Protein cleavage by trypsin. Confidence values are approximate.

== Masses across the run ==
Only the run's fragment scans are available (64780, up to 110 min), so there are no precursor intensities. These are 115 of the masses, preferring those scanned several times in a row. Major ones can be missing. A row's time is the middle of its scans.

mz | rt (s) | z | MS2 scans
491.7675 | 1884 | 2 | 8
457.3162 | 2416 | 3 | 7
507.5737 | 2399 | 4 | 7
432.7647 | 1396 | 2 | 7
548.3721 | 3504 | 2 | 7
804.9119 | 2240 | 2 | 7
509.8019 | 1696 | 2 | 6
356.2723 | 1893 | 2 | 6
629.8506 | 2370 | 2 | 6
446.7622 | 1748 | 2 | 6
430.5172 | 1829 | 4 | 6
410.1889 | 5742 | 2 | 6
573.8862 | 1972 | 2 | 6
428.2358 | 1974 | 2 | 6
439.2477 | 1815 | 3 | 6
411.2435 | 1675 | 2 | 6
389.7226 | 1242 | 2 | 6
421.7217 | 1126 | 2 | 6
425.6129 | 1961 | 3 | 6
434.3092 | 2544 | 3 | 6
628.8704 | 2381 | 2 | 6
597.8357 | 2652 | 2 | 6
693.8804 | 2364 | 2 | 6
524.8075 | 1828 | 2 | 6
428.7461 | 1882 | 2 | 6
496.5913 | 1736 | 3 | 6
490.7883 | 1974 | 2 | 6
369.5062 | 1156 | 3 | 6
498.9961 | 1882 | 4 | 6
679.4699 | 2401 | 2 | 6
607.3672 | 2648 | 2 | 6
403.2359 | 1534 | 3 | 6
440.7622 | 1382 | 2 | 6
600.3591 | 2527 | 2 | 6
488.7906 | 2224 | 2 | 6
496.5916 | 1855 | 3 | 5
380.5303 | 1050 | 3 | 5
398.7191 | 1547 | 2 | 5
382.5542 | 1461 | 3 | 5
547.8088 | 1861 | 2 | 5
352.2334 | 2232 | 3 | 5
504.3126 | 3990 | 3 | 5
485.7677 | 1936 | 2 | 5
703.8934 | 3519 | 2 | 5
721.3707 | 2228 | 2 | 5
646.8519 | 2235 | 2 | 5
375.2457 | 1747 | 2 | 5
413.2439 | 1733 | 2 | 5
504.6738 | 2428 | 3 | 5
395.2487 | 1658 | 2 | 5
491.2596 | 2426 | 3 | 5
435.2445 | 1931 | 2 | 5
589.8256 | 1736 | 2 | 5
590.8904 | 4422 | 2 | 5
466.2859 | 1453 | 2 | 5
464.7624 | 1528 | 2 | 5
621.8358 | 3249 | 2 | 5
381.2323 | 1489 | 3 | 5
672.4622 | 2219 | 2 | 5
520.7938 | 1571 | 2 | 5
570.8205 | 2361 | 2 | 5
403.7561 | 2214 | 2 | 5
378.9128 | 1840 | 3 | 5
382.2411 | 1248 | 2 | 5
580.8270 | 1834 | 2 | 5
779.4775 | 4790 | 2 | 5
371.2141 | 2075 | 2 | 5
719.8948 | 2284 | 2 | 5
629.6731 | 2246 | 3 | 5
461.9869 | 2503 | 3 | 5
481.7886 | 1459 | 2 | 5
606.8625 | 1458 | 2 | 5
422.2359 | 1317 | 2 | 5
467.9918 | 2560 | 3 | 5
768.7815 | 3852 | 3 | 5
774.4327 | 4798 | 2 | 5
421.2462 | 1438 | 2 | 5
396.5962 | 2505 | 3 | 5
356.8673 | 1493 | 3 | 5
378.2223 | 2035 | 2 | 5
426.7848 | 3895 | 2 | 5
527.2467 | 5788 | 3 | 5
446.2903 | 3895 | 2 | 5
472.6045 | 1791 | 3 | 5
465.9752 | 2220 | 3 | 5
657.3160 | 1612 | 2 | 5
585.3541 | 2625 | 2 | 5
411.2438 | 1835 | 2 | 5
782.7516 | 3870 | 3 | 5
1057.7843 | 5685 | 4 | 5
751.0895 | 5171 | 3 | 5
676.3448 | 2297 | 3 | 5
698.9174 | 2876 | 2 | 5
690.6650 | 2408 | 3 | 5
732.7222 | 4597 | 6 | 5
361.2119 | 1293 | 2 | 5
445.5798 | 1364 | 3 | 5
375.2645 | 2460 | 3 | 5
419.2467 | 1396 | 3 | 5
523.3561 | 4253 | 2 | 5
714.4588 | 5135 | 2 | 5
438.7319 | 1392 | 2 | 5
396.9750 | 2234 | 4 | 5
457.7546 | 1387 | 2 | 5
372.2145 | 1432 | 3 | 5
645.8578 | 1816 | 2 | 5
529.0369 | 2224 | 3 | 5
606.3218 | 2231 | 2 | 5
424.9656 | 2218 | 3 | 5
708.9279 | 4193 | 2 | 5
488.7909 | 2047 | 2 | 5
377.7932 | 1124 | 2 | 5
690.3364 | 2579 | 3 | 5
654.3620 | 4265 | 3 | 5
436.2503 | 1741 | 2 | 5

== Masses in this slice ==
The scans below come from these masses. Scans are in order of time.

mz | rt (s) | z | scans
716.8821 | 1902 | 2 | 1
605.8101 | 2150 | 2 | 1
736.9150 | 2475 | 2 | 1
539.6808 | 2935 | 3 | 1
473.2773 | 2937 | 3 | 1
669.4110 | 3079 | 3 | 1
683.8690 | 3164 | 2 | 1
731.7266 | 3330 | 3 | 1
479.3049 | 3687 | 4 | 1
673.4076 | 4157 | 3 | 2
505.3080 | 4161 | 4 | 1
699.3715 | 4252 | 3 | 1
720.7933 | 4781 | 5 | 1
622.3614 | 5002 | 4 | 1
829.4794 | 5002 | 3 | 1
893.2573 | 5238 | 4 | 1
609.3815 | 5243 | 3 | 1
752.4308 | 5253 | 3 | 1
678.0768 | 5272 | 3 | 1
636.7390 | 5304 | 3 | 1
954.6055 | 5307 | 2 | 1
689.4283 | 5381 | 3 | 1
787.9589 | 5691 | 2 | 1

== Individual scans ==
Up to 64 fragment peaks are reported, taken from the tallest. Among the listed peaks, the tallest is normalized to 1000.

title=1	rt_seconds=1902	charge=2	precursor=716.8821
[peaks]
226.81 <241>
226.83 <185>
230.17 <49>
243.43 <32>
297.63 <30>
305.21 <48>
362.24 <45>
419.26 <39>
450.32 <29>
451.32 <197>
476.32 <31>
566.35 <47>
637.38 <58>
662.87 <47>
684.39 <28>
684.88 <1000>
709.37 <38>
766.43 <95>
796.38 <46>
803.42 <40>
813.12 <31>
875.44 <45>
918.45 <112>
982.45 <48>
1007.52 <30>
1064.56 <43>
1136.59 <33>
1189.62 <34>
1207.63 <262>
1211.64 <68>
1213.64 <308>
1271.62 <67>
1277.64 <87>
Top candidate: [+304.2071]-GGM[+15.9949]TEADK[+304.2071] [very strong, 99%]
Annotated peaks: 451.32 is y1, 566.35 is y2, 637.38 is y3, 766.43 is y4, 362.24 is b1, 419.26 is b2, 796.38 is b5, 982.45 is b7, 803.42 is b6-CH4SO, 918.45 is b7-CH4SO, 684.88 is parent-CH4SO^2+, 305.21 is intact tag

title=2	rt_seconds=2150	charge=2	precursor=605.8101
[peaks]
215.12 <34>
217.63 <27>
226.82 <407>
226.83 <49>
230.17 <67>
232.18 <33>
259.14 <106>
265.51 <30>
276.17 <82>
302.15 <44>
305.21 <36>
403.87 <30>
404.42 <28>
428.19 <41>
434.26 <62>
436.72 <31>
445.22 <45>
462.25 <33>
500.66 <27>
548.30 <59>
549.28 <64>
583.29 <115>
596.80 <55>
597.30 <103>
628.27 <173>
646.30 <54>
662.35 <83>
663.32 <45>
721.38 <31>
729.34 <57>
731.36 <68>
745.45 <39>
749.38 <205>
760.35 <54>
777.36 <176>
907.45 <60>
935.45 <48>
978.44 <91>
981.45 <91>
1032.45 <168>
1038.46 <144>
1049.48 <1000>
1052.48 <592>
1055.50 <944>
Top candidate: [+304.2071]-ENNSWTR [very strong, 99%]
Annotated peaks: 276.17 is y2, 462.25 is y3, 549.28 is y4, 663.32 is y5, 777.36 is y6, 434.26 is b1, 548.30 is b2, 662.35 is b3, 749.38 is b4, 935.45 is b5, 259.14 is y2-NH3, 445.22 is y3-NH3, 646.30 is y5-NH3, 760.35 is y6-NH3, 731.36 is b4-H2O, 721.38 is a4, 596.80 is parent-H2O^2+, 597.30 is parent-NH3^2+, 305.21 is intact tag

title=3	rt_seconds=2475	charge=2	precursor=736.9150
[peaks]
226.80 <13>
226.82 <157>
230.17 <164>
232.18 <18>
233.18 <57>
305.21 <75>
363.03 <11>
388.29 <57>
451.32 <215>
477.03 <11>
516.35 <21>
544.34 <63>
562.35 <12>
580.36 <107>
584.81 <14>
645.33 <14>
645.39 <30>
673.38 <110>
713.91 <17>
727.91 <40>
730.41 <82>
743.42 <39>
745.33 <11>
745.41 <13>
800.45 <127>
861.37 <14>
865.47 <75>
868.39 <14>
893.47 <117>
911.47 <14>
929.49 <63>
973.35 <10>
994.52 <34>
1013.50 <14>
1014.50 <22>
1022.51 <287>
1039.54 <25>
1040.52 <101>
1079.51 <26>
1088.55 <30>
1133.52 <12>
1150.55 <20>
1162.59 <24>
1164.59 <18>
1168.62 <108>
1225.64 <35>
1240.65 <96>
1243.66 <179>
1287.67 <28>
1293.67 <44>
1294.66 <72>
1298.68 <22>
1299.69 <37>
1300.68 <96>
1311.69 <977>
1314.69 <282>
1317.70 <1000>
Top candidate: no reliable match

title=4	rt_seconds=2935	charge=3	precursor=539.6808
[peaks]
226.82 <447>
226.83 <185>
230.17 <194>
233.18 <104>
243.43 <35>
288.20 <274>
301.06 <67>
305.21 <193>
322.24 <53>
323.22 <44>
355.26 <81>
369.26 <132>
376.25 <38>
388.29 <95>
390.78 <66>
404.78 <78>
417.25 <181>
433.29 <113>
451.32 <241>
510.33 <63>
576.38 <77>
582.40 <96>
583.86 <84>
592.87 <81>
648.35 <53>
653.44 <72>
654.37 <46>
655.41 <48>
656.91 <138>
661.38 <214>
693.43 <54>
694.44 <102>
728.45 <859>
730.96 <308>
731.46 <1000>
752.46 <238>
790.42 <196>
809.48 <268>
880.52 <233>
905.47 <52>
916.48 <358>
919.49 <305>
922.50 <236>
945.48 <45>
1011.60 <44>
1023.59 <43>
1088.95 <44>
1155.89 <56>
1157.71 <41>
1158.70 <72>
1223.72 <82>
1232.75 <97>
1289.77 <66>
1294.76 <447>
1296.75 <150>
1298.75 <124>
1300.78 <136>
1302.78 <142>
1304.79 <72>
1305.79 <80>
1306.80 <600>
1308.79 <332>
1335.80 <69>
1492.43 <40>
Top candidate: [+304.2071]-K[+304.2071]AGPGFK[+304.2071] [strong, 90%]
Annotated peaks: 451.32 is y1, 655.41 is y3, 752.46 is y4, 809.48 is y5, 880.52 is y6, 369.26 is b1^2+, 404.78 is b2^2+, 433.29 is b3^2+, 510.33 is b5^2+, 583.86 is b6^2+, 305.21 is intact tag

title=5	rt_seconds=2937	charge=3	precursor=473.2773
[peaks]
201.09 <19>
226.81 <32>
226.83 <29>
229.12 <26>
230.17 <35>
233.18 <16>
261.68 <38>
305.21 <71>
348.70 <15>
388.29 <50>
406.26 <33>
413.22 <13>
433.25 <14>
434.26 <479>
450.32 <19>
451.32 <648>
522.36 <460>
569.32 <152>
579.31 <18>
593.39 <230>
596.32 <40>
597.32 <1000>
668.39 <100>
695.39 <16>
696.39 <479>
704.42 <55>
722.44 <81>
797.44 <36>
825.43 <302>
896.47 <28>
Top candidate: [+304.2071]-EYVEAAK[+304.2071] [very strong, 99%]
Annotated peaks: 451.32 is y1, 522.36 is y2, 261.68 is y2^2+, 593.39 is y3, 722.44 is y4, 434.26 is b1, 597.32 is b2, 696.39 is b3, 825.43 is b4, 896.47 is b5, 704.42 is y4-H2O, 579.31 is b2-H2O, 406.26 is a1, 569.32 is a2, 668.39 is a3, 797.44 is a4, 201.09 is internal-EA, 229.12 is internal-VE, 305.21 is intact tag

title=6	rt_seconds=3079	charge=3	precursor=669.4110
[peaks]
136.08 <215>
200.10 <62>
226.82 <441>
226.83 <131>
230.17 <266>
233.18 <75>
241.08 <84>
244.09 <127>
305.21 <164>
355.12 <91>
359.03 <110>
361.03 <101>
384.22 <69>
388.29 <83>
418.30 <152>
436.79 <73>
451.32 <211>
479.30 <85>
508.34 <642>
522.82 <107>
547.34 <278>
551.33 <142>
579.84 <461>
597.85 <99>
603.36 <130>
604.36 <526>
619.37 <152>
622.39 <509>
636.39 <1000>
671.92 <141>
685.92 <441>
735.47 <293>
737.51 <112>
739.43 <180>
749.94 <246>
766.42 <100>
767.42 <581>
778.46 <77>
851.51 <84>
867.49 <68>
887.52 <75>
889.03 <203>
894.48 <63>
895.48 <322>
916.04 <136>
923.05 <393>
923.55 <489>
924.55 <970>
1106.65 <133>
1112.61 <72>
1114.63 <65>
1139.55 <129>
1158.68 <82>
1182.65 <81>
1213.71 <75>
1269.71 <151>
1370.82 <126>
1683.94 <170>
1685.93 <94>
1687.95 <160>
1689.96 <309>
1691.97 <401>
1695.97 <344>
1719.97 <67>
Top candidate: [+304.2071]-K[+304.2071]YGSGGLVQGK[+304.2071] [very strong, 99%]
Annotated peaks: 451.32 is y1, 508.34 is y2, 735.47 is y4, 1106.65 is y9, 1269.71 is y10, 737.51 is b1, 479.30 is b3^2+, 522.82 is b4^2+, 551.33 is b5^2+, 1158.68 is b6, 579.84 is b6^2+, 1370.82 is b8, 685.92 is b8^2+, 749.94 is b9^2+, 778.46 is b10^2+, 619.37 is y3-NH3, 136.08 is immonium Y, 305.21 is intact tag

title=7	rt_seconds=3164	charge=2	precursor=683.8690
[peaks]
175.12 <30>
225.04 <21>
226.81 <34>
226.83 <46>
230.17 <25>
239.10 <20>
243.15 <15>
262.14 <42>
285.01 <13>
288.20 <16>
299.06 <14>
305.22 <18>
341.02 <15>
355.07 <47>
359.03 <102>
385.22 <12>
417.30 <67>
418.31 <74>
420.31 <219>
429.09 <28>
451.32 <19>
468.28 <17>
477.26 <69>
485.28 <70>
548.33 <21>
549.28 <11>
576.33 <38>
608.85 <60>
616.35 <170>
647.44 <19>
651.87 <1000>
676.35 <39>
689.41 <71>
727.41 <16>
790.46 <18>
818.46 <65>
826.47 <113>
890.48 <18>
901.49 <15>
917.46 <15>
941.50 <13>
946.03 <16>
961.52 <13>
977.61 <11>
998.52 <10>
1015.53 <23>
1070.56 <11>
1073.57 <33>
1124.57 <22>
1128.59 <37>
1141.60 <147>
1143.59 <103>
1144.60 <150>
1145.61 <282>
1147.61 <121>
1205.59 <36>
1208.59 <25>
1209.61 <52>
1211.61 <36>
Top candidate: [+304.2071]-GDVLEM[+15.9949]NIR [strong, 90%]
Annotated peaks: 175.12 is y1, 288.20 is y2, 549.28 is y4, 890.48 is y7, 477.26 is b2, 576.33 is b3, 689.41 is b4, 818.46 is b5, 385.22 is y3-NH3, 485.28 is y4-CH4SO, 727.41 is y6-CH4SO, 826.47 is y7-CH4SO, 901.49 is b6-CH4SO, 1015.53 is b7-CH4SO, 548.33 is a3, 790.46 is a5, 651.87 is parent-CH4SO^2+, 305.22 is intact tag

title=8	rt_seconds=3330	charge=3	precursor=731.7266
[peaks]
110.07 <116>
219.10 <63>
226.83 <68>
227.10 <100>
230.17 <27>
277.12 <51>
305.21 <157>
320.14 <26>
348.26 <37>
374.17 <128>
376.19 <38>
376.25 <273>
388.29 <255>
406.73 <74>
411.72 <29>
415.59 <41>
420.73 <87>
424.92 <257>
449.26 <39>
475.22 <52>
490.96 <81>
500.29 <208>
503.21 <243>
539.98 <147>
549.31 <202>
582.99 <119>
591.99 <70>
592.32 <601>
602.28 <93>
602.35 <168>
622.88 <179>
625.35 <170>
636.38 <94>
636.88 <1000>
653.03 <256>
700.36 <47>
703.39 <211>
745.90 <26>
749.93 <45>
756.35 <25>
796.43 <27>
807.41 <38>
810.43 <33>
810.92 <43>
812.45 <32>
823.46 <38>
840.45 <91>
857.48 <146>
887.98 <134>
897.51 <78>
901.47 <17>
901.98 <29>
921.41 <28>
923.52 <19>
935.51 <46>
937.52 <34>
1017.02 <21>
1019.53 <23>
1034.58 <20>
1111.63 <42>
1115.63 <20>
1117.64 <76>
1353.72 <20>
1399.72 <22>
Top candidate: [+304.2071]-APETHK[+304.2071]PEFEVTAE [very strong, 99%]
Annotated peaks: 219.10 is y2, 320.14 is y3, 921.41 is y8, 1353.72 is y9, 376.25 is b1, 602.35 is b3, 703.39 is b4, 840.45 is b5, 420.73 is b5^2+, 636.88 is b6^2+, 749.93 is b8^2+, 823.46 is b9^2+, 887.98 is b10^2+, 937.52 is b11^2+, 411.72 is b5-H2O^2+, 348.26 is a1, 812.45 is a5, 374.17 is internal-PEF, 376.19 is internal-FEV, 503.21 is internal-PEFE, 602.28 is internal-PEFEV, 897.51 is internal-PETHK[+304.2071], 110.07 is immonium H, 305.21 is intact tag

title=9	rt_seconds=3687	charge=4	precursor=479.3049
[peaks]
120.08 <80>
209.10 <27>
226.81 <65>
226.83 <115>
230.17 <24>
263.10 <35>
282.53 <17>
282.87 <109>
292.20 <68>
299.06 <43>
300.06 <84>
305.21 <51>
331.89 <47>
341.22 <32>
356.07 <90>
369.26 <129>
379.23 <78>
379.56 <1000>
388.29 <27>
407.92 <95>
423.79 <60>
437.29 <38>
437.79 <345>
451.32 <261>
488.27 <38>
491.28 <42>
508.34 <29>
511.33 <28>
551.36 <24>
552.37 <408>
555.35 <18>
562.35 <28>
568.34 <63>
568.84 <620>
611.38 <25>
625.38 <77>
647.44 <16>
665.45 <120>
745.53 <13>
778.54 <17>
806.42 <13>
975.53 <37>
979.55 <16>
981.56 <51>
Top candidate: [+304.2071]-K[+304.2071]HFDILTK[+304.2071] [weak, 50%]; or [+304.2071]-K[+304.2071]HFDLLTK[+304.2071] [weak, 50%]
I/L variants: identical fragment masses.
Annotated peaks, taking the likeliest candidate: 451.32 is y1, 552.37 is y2, 665.45 is y3, 778.54 is y4, 369.26 is b1^2+, 437.79 is b2^2+, 292.20 is b2^3+, 511.33 is b3^2+, 341.22 is b3^3+, 568.84 is b4^2+, 379.56 is b4^3+, 625.38 is b5^2+, 647.44 is y3-H2O, 263.10 is internal-FD, 120.08 is immonium F, 305.21 is intact tag

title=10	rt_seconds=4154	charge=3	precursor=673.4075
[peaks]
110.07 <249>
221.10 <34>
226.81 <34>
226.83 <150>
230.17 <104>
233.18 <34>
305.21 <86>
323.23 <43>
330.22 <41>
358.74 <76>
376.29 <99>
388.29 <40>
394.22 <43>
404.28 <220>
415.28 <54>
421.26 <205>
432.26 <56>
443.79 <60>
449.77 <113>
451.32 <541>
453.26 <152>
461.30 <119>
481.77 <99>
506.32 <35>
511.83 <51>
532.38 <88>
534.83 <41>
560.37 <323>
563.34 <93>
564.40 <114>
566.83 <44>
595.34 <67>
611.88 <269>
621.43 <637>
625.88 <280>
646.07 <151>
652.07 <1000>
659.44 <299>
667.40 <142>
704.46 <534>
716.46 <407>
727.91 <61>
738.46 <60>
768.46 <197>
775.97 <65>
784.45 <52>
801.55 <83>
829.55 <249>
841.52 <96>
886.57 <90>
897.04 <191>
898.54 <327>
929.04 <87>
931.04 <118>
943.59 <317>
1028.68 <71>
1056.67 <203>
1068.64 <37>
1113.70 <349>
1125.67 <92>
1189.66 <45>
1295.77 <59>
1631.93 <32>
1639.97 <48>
Top candidate: [+304.2071]-VGVVGIGGLGHM[+15.9949]GIK[+304.2071] [very strong, 99%]
Annotated peaks: 451.32 is y1, 564.40 is y2, 621.43 is y3, 768.46 is y4, 453.26 is y5^2+, 481.77 is y6^2+, 566.83 is y8^2+, 1189.66 is y9, 595.34 is y9^2+, 404.28 is b1, 461.30 is b2, 560.37 is b3, 659.44 is b4, 716.46 is b5, 829.55 is b6, 886.57 is b7, 943.59 is b8, 1056.67 is b9, 1113.70 is b10, 625.88 is b11^2+, 727.91 is b13^2+, 784.45 is b14^2+, 704.46 is y4-CH4SO, 841.52 is y5-CH4SO, 421.26 is y5-CH4SO^2+, 898.54 is y6-CH4SO, 449.77 is y6-CH4SO^2+, 1068.64 is y8-CH4SO, 534.83 is y8-CH4SO^2+, 1125.67 is y9-CH4SO, 563.34 is y9-CH4SO^2+, 1295.77 is y11-CH4SO, 376.29 is a1, 532.38 is a3, 801.55 is a6, 1028.68 is a9, 652.07 is parent-CH4SO^3+, 667.40 is parent-H2O^3+, 110.07 is immonium H, 305.21 is intact tag

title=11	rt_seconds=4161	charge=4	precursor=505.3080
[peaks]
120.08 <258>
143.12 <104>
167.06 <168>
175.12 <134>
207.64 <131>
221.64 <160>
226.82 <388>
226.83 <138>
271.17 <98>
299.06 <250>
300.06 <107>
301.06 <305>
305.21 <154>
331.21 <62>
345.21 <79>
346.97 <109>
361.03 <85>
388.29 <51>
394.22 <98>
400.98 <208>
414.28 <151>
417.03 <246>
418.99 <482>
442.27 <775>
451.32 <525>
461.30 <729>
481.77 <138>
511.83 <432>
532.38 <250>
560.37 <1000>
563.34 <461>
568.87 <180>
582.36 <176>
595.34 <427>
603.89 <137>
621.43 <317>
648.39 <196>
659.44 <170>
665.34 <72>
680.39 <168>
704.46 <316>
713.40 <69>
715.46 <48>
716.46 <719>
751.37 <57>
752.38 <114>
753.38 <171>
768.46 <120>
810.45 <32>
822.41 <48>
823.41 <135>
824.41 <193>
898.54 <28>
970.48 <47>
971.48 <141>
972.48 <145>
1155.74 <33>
The same neutral mass as scan 10, at another charge and at about the same time. Recurring here: that scan's b3, b4, b5, y1, y3, y4, y6^2+ and y9^2+.
Top candidate: [+304.2071]-VGVVGIGGLGHM[+15.9949]GIK[+304.2071] [very strong, 99%]
Annotated peaks: 451.32 is y1, 621.43 is y3, 768.46 is y4, 481.77 is y6^2+, 595.34 is y9^2+, 680.39 is y11^2+, 461.30 is b2, 560.37 is b3, 659.44 is b4, 716.46 is b5, 704.46 is y4-CH4SO, 898.54 is y6-CH4SO, 563.34 is y9-CH4SO^2+, 648.39 is y11-CH4SO^2+, 532.38 is a3, 305.21 is intact tag

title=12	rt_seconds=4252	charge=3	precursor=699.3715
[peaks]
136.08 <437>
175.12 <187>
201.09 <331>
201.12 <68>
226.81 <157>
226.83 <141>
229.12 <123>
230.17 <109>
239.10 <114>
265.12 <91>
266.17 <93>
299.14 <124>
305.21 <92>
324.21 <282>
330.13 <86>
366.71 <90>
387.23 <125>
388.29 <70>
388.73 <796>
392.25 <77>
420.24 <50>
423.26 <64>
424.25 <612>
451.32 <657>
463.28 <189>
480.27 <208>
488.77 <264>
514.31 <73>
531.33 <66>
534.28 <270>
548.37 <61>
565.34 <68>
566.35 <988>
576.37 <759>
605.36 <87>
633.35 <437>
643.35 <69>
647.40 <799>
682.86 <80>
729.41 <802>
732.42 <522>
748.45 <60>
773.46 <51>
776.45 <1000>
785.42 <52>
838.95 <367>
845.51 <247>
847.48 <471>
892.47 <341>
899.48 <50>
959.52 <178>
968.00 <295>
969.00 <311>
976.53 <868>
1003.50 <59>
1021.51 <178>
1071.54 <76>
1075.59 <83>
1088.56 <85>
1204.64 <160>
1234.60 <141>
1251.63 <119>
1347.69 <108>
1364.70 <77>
Top candidate: [+304.2071]-SALAEAEVEYYDK[+304.2071] [very strong, 99%]
Annotated peaks: 451.32 is y1, 566.35 is y2, 729.41 is y3, 892.47 is y4, 1021.51 is y5, 392.25 is b1, 463.28 is b2, 576.37 is b3, 647.40 is b4, 776.45 is b5, 847.48 is b6, 976.53 is b7, 1075.59 is b8, 1204.64 is b9, 1003.50 is y5-H2O, 548.37 is a3, 748.45 is a5, 201.09 is internal-AE, 201.12 is internal-EV-CO, 229.12 is internal-EV, 330.13 is internal-EAE, 136.08 is immonium Y, 305.21 is intact tag
Further peaks fit a co-eluting peptide: [+304.2071]-DNVVIYEGELESLRR (3+), giving 175.12 is y1, 531.33 is y4, 534.28 is b2, 633.35 is b3, 732.42 is b4, 773.46 is y6, 845.51 is b5, 959.52 is y8, 1088.56 is y9, 1251.63 is y10

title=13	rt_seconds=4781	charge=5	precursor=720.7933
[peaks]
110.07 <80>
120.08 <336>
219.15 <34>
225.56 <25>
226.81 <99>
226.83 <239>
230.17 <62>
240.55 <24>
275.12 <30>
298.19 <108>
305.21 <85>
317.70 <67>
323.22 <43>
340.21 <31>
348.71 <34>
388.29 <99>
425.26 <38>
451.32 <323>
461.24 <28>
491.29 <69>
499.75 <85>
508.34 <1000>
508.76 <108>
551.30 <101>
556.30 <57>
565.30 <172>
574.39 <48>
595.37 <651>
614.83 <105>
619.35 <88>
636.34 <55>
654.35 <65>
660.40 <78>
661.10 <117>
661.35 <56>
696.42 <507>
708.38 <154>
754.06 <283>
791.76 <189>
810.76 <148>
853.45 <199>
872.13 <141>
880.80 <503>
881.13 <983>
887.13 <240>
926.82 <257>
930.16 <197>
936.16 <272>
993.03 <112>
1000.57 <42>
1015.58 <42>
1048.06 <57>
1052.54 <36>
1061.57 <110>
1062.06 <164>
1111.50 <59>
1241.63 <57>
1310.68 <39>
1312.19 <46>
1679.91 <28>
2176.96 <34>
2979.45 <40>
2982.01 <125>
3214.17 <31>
Top candidate: [+304.2071]-WQFDDDK[+304.2071]LNTLHHLGAGTFVTSGK[+304.2071] [strong, 90%]
Annotated peaks: 451.32 is y1, 508.34 is y2, 595.37 is y3, 298.19 is y3^2+, 696.42 is y4, 348.71 is y4^2+, 491.29 is b1, 619.35 is b2, 1111.50 is b6, 993.03 is b11^2+, 1061.57 is b12^2+, 110.07 is immonium H, 120.08 is immonium F, 305.21 is intact tag, 1062.06 is b12^2+ isotope

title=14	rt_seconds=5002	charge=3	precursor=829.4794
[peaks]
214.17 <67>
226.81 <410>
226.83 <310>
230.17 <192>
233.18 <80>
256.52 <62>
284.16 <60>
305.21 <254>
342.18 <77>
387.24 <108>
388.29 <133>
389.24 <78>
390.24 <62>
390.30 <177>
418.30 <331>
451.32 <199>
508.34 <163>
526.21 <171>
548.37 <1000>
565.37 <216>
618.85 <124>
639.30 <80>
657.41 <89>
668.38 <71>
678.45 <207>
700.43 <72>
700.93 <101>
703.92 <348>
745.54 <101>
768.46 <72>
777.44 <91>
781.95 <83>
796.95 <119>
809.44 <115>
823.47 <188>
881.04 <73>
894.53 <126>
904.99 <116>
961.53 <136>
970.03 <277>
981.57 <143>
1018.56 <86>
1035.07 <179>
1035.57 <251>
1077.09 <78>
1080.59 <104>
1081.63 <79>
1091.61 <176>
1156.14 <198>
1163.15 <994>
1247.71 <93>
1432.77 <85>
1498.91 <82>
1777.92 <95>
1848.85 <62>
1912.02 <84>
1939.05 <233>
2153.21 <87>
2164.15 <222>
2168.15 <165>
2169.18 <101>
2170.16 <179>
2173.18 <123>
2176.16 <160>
Top candidate: [+304.2071]-LFISEADRVGIGTFQPK[+304.2071] [very strong, 99%]
Annotated peaks: 451.32 is y1, 548.37 is y2, 981.57 is y6, 703.92 is y10^2+, 796.95 is y12^2+, 904.99 is y14^2+, 961.53 is y15^2+, 1035.07 is y16^2+, 418.30 is b1, 565.37 is b2, 678.45 is b3, 894.53 is b5, 1080.59 is b7, 618.85 is b8^2+, 668.38 is b9^2+, 781.95 is b12^2+, 1939.05 is b15, 970.03 is b15^2+, 1018.56 is b16^2+, 390.30 is a1, 823.47 is parent-H2O^3+, 305.21 is intact tag, 1035.57 is y16^2+ isotope

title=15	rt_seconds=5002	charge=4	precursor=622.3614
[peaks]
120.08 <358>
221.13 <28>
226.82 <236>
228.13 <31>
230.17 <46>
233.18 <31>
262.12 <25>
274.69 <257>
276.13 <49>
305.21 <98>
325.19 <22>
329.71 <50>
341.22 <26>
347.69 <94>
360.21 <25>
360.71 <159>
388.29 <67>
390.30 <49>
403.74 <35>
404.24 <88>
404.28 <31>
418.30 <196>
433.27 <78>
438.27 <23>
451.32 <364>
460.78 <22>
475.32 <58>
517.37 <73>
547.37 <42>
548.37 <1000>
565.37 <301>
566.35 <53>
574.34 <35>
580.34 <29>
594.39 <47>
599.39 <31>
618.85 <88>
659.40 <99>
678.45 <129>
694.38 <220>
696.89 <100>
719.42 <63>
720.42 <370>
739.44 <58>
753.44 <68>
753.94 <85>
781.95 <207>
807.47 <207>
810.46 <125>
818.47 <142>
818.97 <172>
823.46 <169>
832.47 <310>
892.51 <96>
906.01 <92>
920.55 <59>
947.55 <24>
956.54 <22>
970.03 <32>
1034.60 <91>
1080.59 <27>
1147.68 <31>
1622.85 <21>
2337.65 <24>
The same neutral mass as scan 14, in a different charge state and at about the same time. Recurring here: scan 14's b2, b3, b7, b8^2+, b12^2+, b15^2+, y1 and y2.
Top candidate: [+304.2071]-LFISEADRVGIGTFQPK[+304.2071] [very strong, 99%]
Annotated peaks: 451.32 is y1, 548.37 is y2, 274.69 is y2^2+, 418.30 is b1, 565.37 is b2, 678.45 is b3, 1080.59 is b7, 618.85 is b8^2+, 696.89 is b10^2+, 753.44 is b11^2+, 781.95 is b12^2+, 832.47 is b13^2+, 906.01 is b14^2+, 970.03 is b15^2+, 659.40 is y3-NH3, 403.74 is y4-NH3^2+, 947.55 is b6-H2O, 823.46 is b13-H2O^2+, 390.30 is a1, 228.13 is internal-GIG, 276.13 is internal-FQ, 120.08 is immonium F, 305.21 is intact tag, 753.94 is b11^2+ isotope
Further peaks fit a co-eluting peptide: [+304.2071]-QFNLLNLPGDK[+304.2071] (3+), giving 566.35 is y2, 580.34 is b2, 694.38 is b3, 720.42 is y4, 807.47 is b4, 920.55 is b5, 1034.60 is b6, 1147.68 is b7

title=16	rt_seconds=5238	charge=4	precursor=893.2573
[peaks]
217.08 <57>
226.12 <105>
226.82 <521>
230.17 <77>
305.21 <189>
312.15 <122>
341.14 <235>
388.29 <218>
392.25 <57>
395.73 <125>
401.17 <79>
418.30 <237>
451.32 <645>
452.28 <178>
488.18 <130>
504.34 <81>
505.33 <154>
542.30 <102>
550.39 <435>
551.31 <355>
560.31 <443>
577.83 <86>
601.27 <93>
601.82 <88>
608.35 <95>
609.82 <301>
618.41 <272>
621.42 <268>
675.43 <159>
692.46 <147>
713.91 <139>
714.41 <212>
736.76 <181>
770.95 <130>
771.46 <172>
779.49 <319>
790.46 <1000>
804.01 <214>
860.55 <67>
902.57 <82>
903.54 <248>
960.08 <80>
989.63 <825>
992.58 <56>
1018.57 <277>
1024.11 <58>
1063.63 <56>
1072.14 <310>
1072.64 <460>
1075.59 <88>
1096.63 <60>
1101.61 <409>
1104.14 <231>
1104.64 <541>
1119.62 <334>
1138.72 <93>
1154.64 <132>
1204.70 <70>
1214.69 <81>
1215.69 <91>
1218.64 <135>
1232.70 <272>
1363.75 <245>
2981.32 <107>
Top candidate: [+304.2071]-LSLGDLDTLMPQDM[+15.9949]INAK[+304.2071]PISAAVK[+304.2071] [very strong, 98%]
Annotated peaks: 451.32 is y1, 550.39 is y2, 621.42 is y3, 692.46 is y4, 779.49 is y5, 989.63 is y7, 804.01 is y10^2+, 860.55 is y11^2+, 1104.14 is y15^2+, 418.30 is b1, 505.33 is b2, 618.41 is b3, 675.43 is b4, 790.46 is b5, 903.54 is b6, 1018.57 is b7, 1119.62 is b8, 1232.70 is b9, 1363.75 is b10, 1072.14 is y15-CH4SO^2+, 1101.61 is b8-H2O, 1214.69 is b9-H2O, 1204.70 is a9, 217.08 is internal-DT, 226.12 is internal-PQ, 341.14 is internal-PQD, 401.17 is internal-GDLD, 488.18 is internal-PQDM[+15.9949], 504.34 is internal-AK[+304.2071], 601.27 is internal-PQDM[+15.9949]I, 305.21 is intact tag, 1072.64 is y15-CH4SO^2+ isotope, 1104.64 is y15^2+ isotope, 1215.69 is b9-H2O isotope

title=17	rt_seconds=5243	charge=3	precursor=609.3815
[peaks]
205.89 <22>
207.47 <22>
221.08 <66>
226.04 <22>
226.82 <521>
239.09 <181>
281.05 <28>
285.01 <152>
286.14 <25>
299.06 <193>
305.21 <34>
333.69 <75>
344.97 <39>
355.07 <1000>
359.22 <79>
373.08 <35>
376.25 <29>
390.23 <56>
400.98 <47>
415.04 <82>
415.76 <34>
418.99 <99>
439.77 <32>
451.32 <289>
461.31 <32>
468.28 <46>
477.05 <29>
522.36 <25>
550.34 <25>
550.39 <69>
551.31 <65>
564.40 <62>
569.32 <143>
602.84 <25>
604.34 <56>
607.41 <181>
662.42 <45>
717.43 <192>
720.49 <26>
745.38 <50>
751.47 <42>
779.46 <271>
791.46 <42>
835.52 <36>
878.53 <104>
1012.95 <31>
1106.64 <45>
Top candidate: [+304.2071]-YTPLVLDLGVK[+304.2071] [very strong, 99%]
Annotated peaks: 451.32 is y1, 550.39 is y2, 607.41 is y3, 720.49 is y4, 835.52 is y5, 468.28 is b1, 569.32 is b2, 779.46 is b4, 878.53 is b5, 1106.64 is b7, 551.31 is b2-H2O, 751.47 is a4, 286.14 is internal-DLG, 305.21 is intact tag

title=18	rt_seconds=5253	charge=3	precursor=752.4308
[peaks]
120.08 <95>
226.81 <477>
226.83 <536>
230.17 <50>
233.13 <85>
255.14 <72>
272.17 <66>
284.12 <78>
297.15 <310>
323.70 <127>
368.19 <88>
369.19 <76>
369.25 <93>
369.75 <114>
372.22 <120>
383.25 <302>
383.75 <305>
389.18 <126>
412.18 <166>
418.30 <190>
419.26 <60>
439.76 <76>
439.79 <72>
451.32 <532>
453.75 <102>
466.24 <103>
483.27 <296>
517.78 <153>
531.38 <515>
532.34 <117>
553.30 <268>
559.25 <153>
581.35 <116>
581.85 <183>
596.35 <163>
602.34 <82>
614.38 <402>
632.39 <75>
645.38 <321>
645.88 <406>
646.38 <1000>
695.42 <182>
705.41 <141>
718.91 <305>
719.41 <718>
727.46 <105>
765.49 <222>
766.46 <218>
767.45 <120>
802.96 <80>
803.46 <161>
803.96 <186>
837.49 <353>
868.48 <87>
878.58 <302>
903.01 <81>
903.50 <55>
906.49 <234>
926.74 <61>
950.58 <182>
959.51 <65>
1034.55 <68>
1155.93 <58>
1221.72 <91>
Top candidate: [+304.2071]-NLNPYQASLIAAVLPNPR [weak, 50%]; or [+304.2071]-NINPYQASLIAAVLPNPR [weak, 50%]
I/L variants: identical fragment masses.
Annotated peaks, taking the likeliest candidate: 272.17 is y2, 483.27 is y4, 596.35 is y5, 695.42 is y6, 766.46 is y7, 837.49 is y8, 950.58 is y9, 1221.72 is y12, 419.26 is b1, 532.34 is b2, 646.38 is b3, 906.49 is b5, 1034.55 is b6, 255.14 is y2-NH3, 466.24 is y4-NH3, 389.18 is internal-PYQ

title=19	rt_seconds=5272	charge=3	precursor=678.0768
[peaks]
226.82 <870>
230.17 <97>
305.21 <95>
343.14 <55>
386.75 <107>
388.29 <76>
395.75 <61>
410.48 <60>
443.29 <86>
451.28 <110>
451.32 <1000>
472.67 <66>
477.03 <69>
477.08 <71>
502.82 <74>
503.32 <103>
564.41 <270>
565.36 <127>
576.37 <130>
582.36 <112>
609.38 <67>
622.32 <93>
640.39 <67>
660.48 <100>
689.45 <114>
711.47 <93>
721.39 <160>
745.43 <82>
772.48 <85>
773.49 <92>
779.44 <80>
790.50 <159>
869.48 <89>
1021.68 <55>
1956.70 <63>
Top candidate: [+304.2071]-IASITLTSTEFLK[+304.2071] [very strong, 99%]
Annotated peaks: 451.32 is y1, 564.41 is y2, 711.47 is y3, 576.37 is b3, 689.45 is b4, 790.50 is b5, 772.48 is b5-H2O, 305.21 is intact tag

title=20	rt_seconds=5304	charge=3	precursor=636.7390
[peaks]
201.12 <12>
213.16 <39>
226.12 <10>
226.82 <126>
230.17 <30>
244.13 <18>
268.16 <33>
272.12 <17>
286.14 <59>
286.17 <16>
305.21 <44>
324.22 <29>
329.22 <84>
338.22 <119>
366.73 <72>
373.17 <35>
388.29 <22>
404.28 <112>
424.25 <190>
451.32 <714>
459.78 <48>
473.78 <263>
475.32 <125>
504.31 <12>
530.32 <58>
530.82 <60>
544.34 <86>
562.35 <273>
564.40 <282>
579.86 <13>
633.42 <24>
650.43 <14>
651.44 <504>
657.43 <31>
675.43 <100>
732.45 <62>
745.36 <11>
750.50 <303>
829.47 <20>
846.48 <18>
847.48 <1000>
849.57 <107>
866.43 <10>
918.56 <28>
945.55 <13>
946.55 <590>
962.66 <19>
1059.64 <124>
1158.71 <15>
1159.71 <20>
Top candidate: [+304.2071]-VASIGDVIVVSIK[+304.2071] [very strong, 99%]
Annotated peaks: 451.32 is y1, 564.40 is y2, 651.44 is y3, 750.50 is y4, 849.57 is y5, 962.66 is y6, 404.28 is b1, 475.32 is b2, 562.35 is b3, 675.43 is b4, 732.45 is b5, 847.48 is b6, 946.55 is b7, 1059.64 is b8, 1158.71 is b9, 633.42 is y3-H2O, 544.34 is b3-H2O, 657.43 is b4-H2O, 829.47 is b6-H2O, 918.56 is a7, 201.12 is internal-SI, 213.16 is internal-VI, 268.16 is internal-VVS-H2O, 272.12 is internal-GDV, 286.14 is internal-IGD, 286.17 is internal-VVS, 373.17 is internal-SIGD, 305.21 is intact tag, 1159.71 is b9 isotope

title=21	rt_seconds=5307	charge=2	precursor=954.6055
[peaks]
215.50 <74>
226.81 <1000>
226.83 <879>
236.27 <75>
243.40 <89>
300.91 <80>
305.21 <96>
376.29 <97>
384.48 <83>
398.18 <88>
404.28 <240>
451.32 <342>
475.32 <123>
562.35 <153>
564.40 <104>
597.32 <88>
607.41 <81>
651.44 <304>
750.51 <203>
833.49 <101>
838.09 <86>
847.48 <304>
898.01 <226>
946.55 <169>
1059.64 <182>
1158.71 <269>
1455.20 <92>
Same neutral mass as scan 20, in a different charge state and at about the same time. Shared peaks include scan 20's b6, b7, b8, b9, y1, y2, y3 and y4.
Top candidate: [+304.2071]-VASIGDVIVVSIK[+304.2071] [very strong, 99%]
Annotated peaks: 451.32 is y1, 564.40 is y2, 651.44 is y3, 750.51 is y4, 404.28 is b1, 475.32 is b2, 562.35 is b3, 847.48 is b6, 946.55 is b7, 1059.64 is b8, 1158.71 is b9, 376.29 is a1, 305.21 is intact tag

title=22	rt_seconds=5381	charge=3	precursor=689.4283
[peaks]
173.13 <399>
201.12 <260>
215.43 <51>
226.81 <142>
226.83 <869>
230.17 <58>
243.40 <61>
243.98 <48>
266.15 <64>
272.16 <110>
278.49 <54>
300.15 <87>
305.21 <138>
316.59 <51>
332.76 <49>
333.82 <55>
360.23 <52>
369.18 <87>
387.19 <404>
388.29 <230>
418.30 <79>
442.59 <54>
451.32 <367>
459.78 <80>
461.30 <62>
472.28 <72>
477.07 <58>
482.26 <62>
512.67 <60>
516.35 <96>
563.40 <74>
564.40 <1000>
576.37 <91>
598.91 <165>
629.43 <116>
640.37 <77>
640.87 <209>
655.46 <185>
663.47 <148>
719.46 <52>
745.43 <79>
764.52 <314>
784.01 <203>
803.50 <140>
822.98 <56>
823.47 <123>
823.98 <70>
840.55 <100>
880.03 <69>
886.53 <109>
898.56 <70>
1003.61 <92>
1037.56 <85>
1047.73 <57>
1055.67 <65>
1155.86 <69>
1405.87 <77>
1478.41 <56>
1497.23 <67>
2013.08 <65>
Top candidate: SLADIGEALK[+304.2071]TVLK[+304.2071] [very strong, 99%]
Annotated peaks: 451.32 is y1, 564.40 is y2, 663.47 is y3, 764.52 is y4, 598.91 is y5^2+, 655.46 is y6^2+, 784.01 is y9^2+, 840.55 is y10^2+, 201.12 is b2, 272.16 is b3, 387.19 is b4, 369.18 is b4-H2O, 482.26 is b5-H2O, 173.13 is a2, 300.15 is internal-LAD, 305.21 is intact tag

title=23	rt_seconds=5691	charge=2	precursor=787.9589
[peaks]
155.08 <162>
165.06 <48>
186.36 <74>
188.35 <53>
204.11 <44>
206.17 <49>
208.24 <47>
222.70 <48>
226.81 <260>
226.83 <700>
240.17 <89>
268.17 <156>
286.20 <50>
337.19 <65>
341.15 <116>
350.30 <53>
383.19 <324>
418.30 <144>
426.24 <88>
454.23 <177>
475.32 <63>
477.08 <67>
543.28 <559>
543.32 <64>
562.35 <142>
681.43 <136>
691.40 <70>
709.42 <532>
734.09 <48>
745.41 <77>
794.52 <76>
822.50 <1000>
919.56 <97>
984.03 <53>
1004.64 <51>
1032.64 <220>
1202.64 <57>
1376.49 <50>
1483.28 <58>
Top candidate: [+304.2071]-IGSFIPIPGIDAA [very strong, 99%]
Annotated peaks: 543.28 is y6, 418.30 is b1, 475.32 is b2, 562.35 is b3, 709.42 is b4, 822.50 is b5, 919.56 is b6, 1032.64 is b7, 691.40 is b4-H2O, 681.43 is a4, 1004.64 is a7, 155.08 is internal-PG, 268.17 is internal-IPG, 383.19 is internal-PGID, 454.23 is internal-PGIDA

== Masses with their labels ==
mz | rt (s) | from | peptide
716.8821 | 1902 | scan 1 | [+304.2071]-GGM[+15.9949]TEADK[+304.2071]
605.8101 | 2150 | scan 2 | [+304.2071]-ENNSWTR
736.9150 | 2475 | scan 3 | not assigned
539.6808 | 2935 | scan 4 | [+304.2071]-K[+304.2071]AGPGFK[+304.2071]
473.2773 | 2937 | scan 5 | [+304.2071]-EYVEAAK[+304.2071]
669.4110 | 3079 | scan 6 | [+304.2071]-K[+304.2071]YGSGGLVQGK[+304.2071]
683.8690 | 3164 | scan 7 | [+304.2071]-GDVLEM[+15.9949]NIR
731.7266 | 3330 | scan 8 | [+304.2071]-APETHK[+304.2071]PEFEVTAE
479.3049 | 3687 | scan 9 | [+304.2071]-K[+304.2071]HFDILTK[+304.2071] (I or L uncertain)
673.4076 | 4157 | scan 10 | [+304.2071]-VGVVGIGGLGHM[+15.9949]GIK[+304.2071]
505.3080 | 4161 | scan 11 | [+304.2071]-VGVVGIGGLGHM[+15.9949]GIK[+304.2071]
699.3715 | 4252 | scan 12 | [+304.2071]-SALAEAEVEYYDK[+304.2071]
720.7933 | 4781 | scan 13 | [+304.2071]-WQFDDDK[+304.2071]LNTLHHLGAGTFVTSGK[+304.2071]
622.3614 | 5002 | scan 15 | [+304.2071]-LFISEADRVGIGTFQPK[+304.2071]
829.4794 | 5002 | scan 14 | [+304.2071]-LFISEADRVGIGTFQPK[+304.2071]
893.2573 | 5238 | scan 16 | [+304.2071]-LSLGDLDTLMPQDM[+15.9949]INAK[+304.2071]PISAAVK[+304.2071]
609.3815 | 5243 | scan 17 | [+304.2071]-YTPLVLDLGVK[+304.2071]
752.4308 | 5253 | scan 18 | [+304.2071]-NLNPYQASLIAAVLPNPR (I or L uncertain)
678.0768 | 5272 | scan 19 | [+304.2071]-IASITLTSTEFLK[+304.2071]
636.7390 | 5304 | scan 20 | [+304.2071]-VASIGDVIVVSIK[+304.2071]
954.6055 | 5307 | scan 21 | [+304.2071]-VASIGDVIVVSIK[+304.2071]
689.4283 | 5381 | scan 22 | SLADIGEALK[+304.2071]TVLK[+304.2071]
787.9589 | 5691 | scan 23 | [+304.2071]-IGSFIPIPGIDAA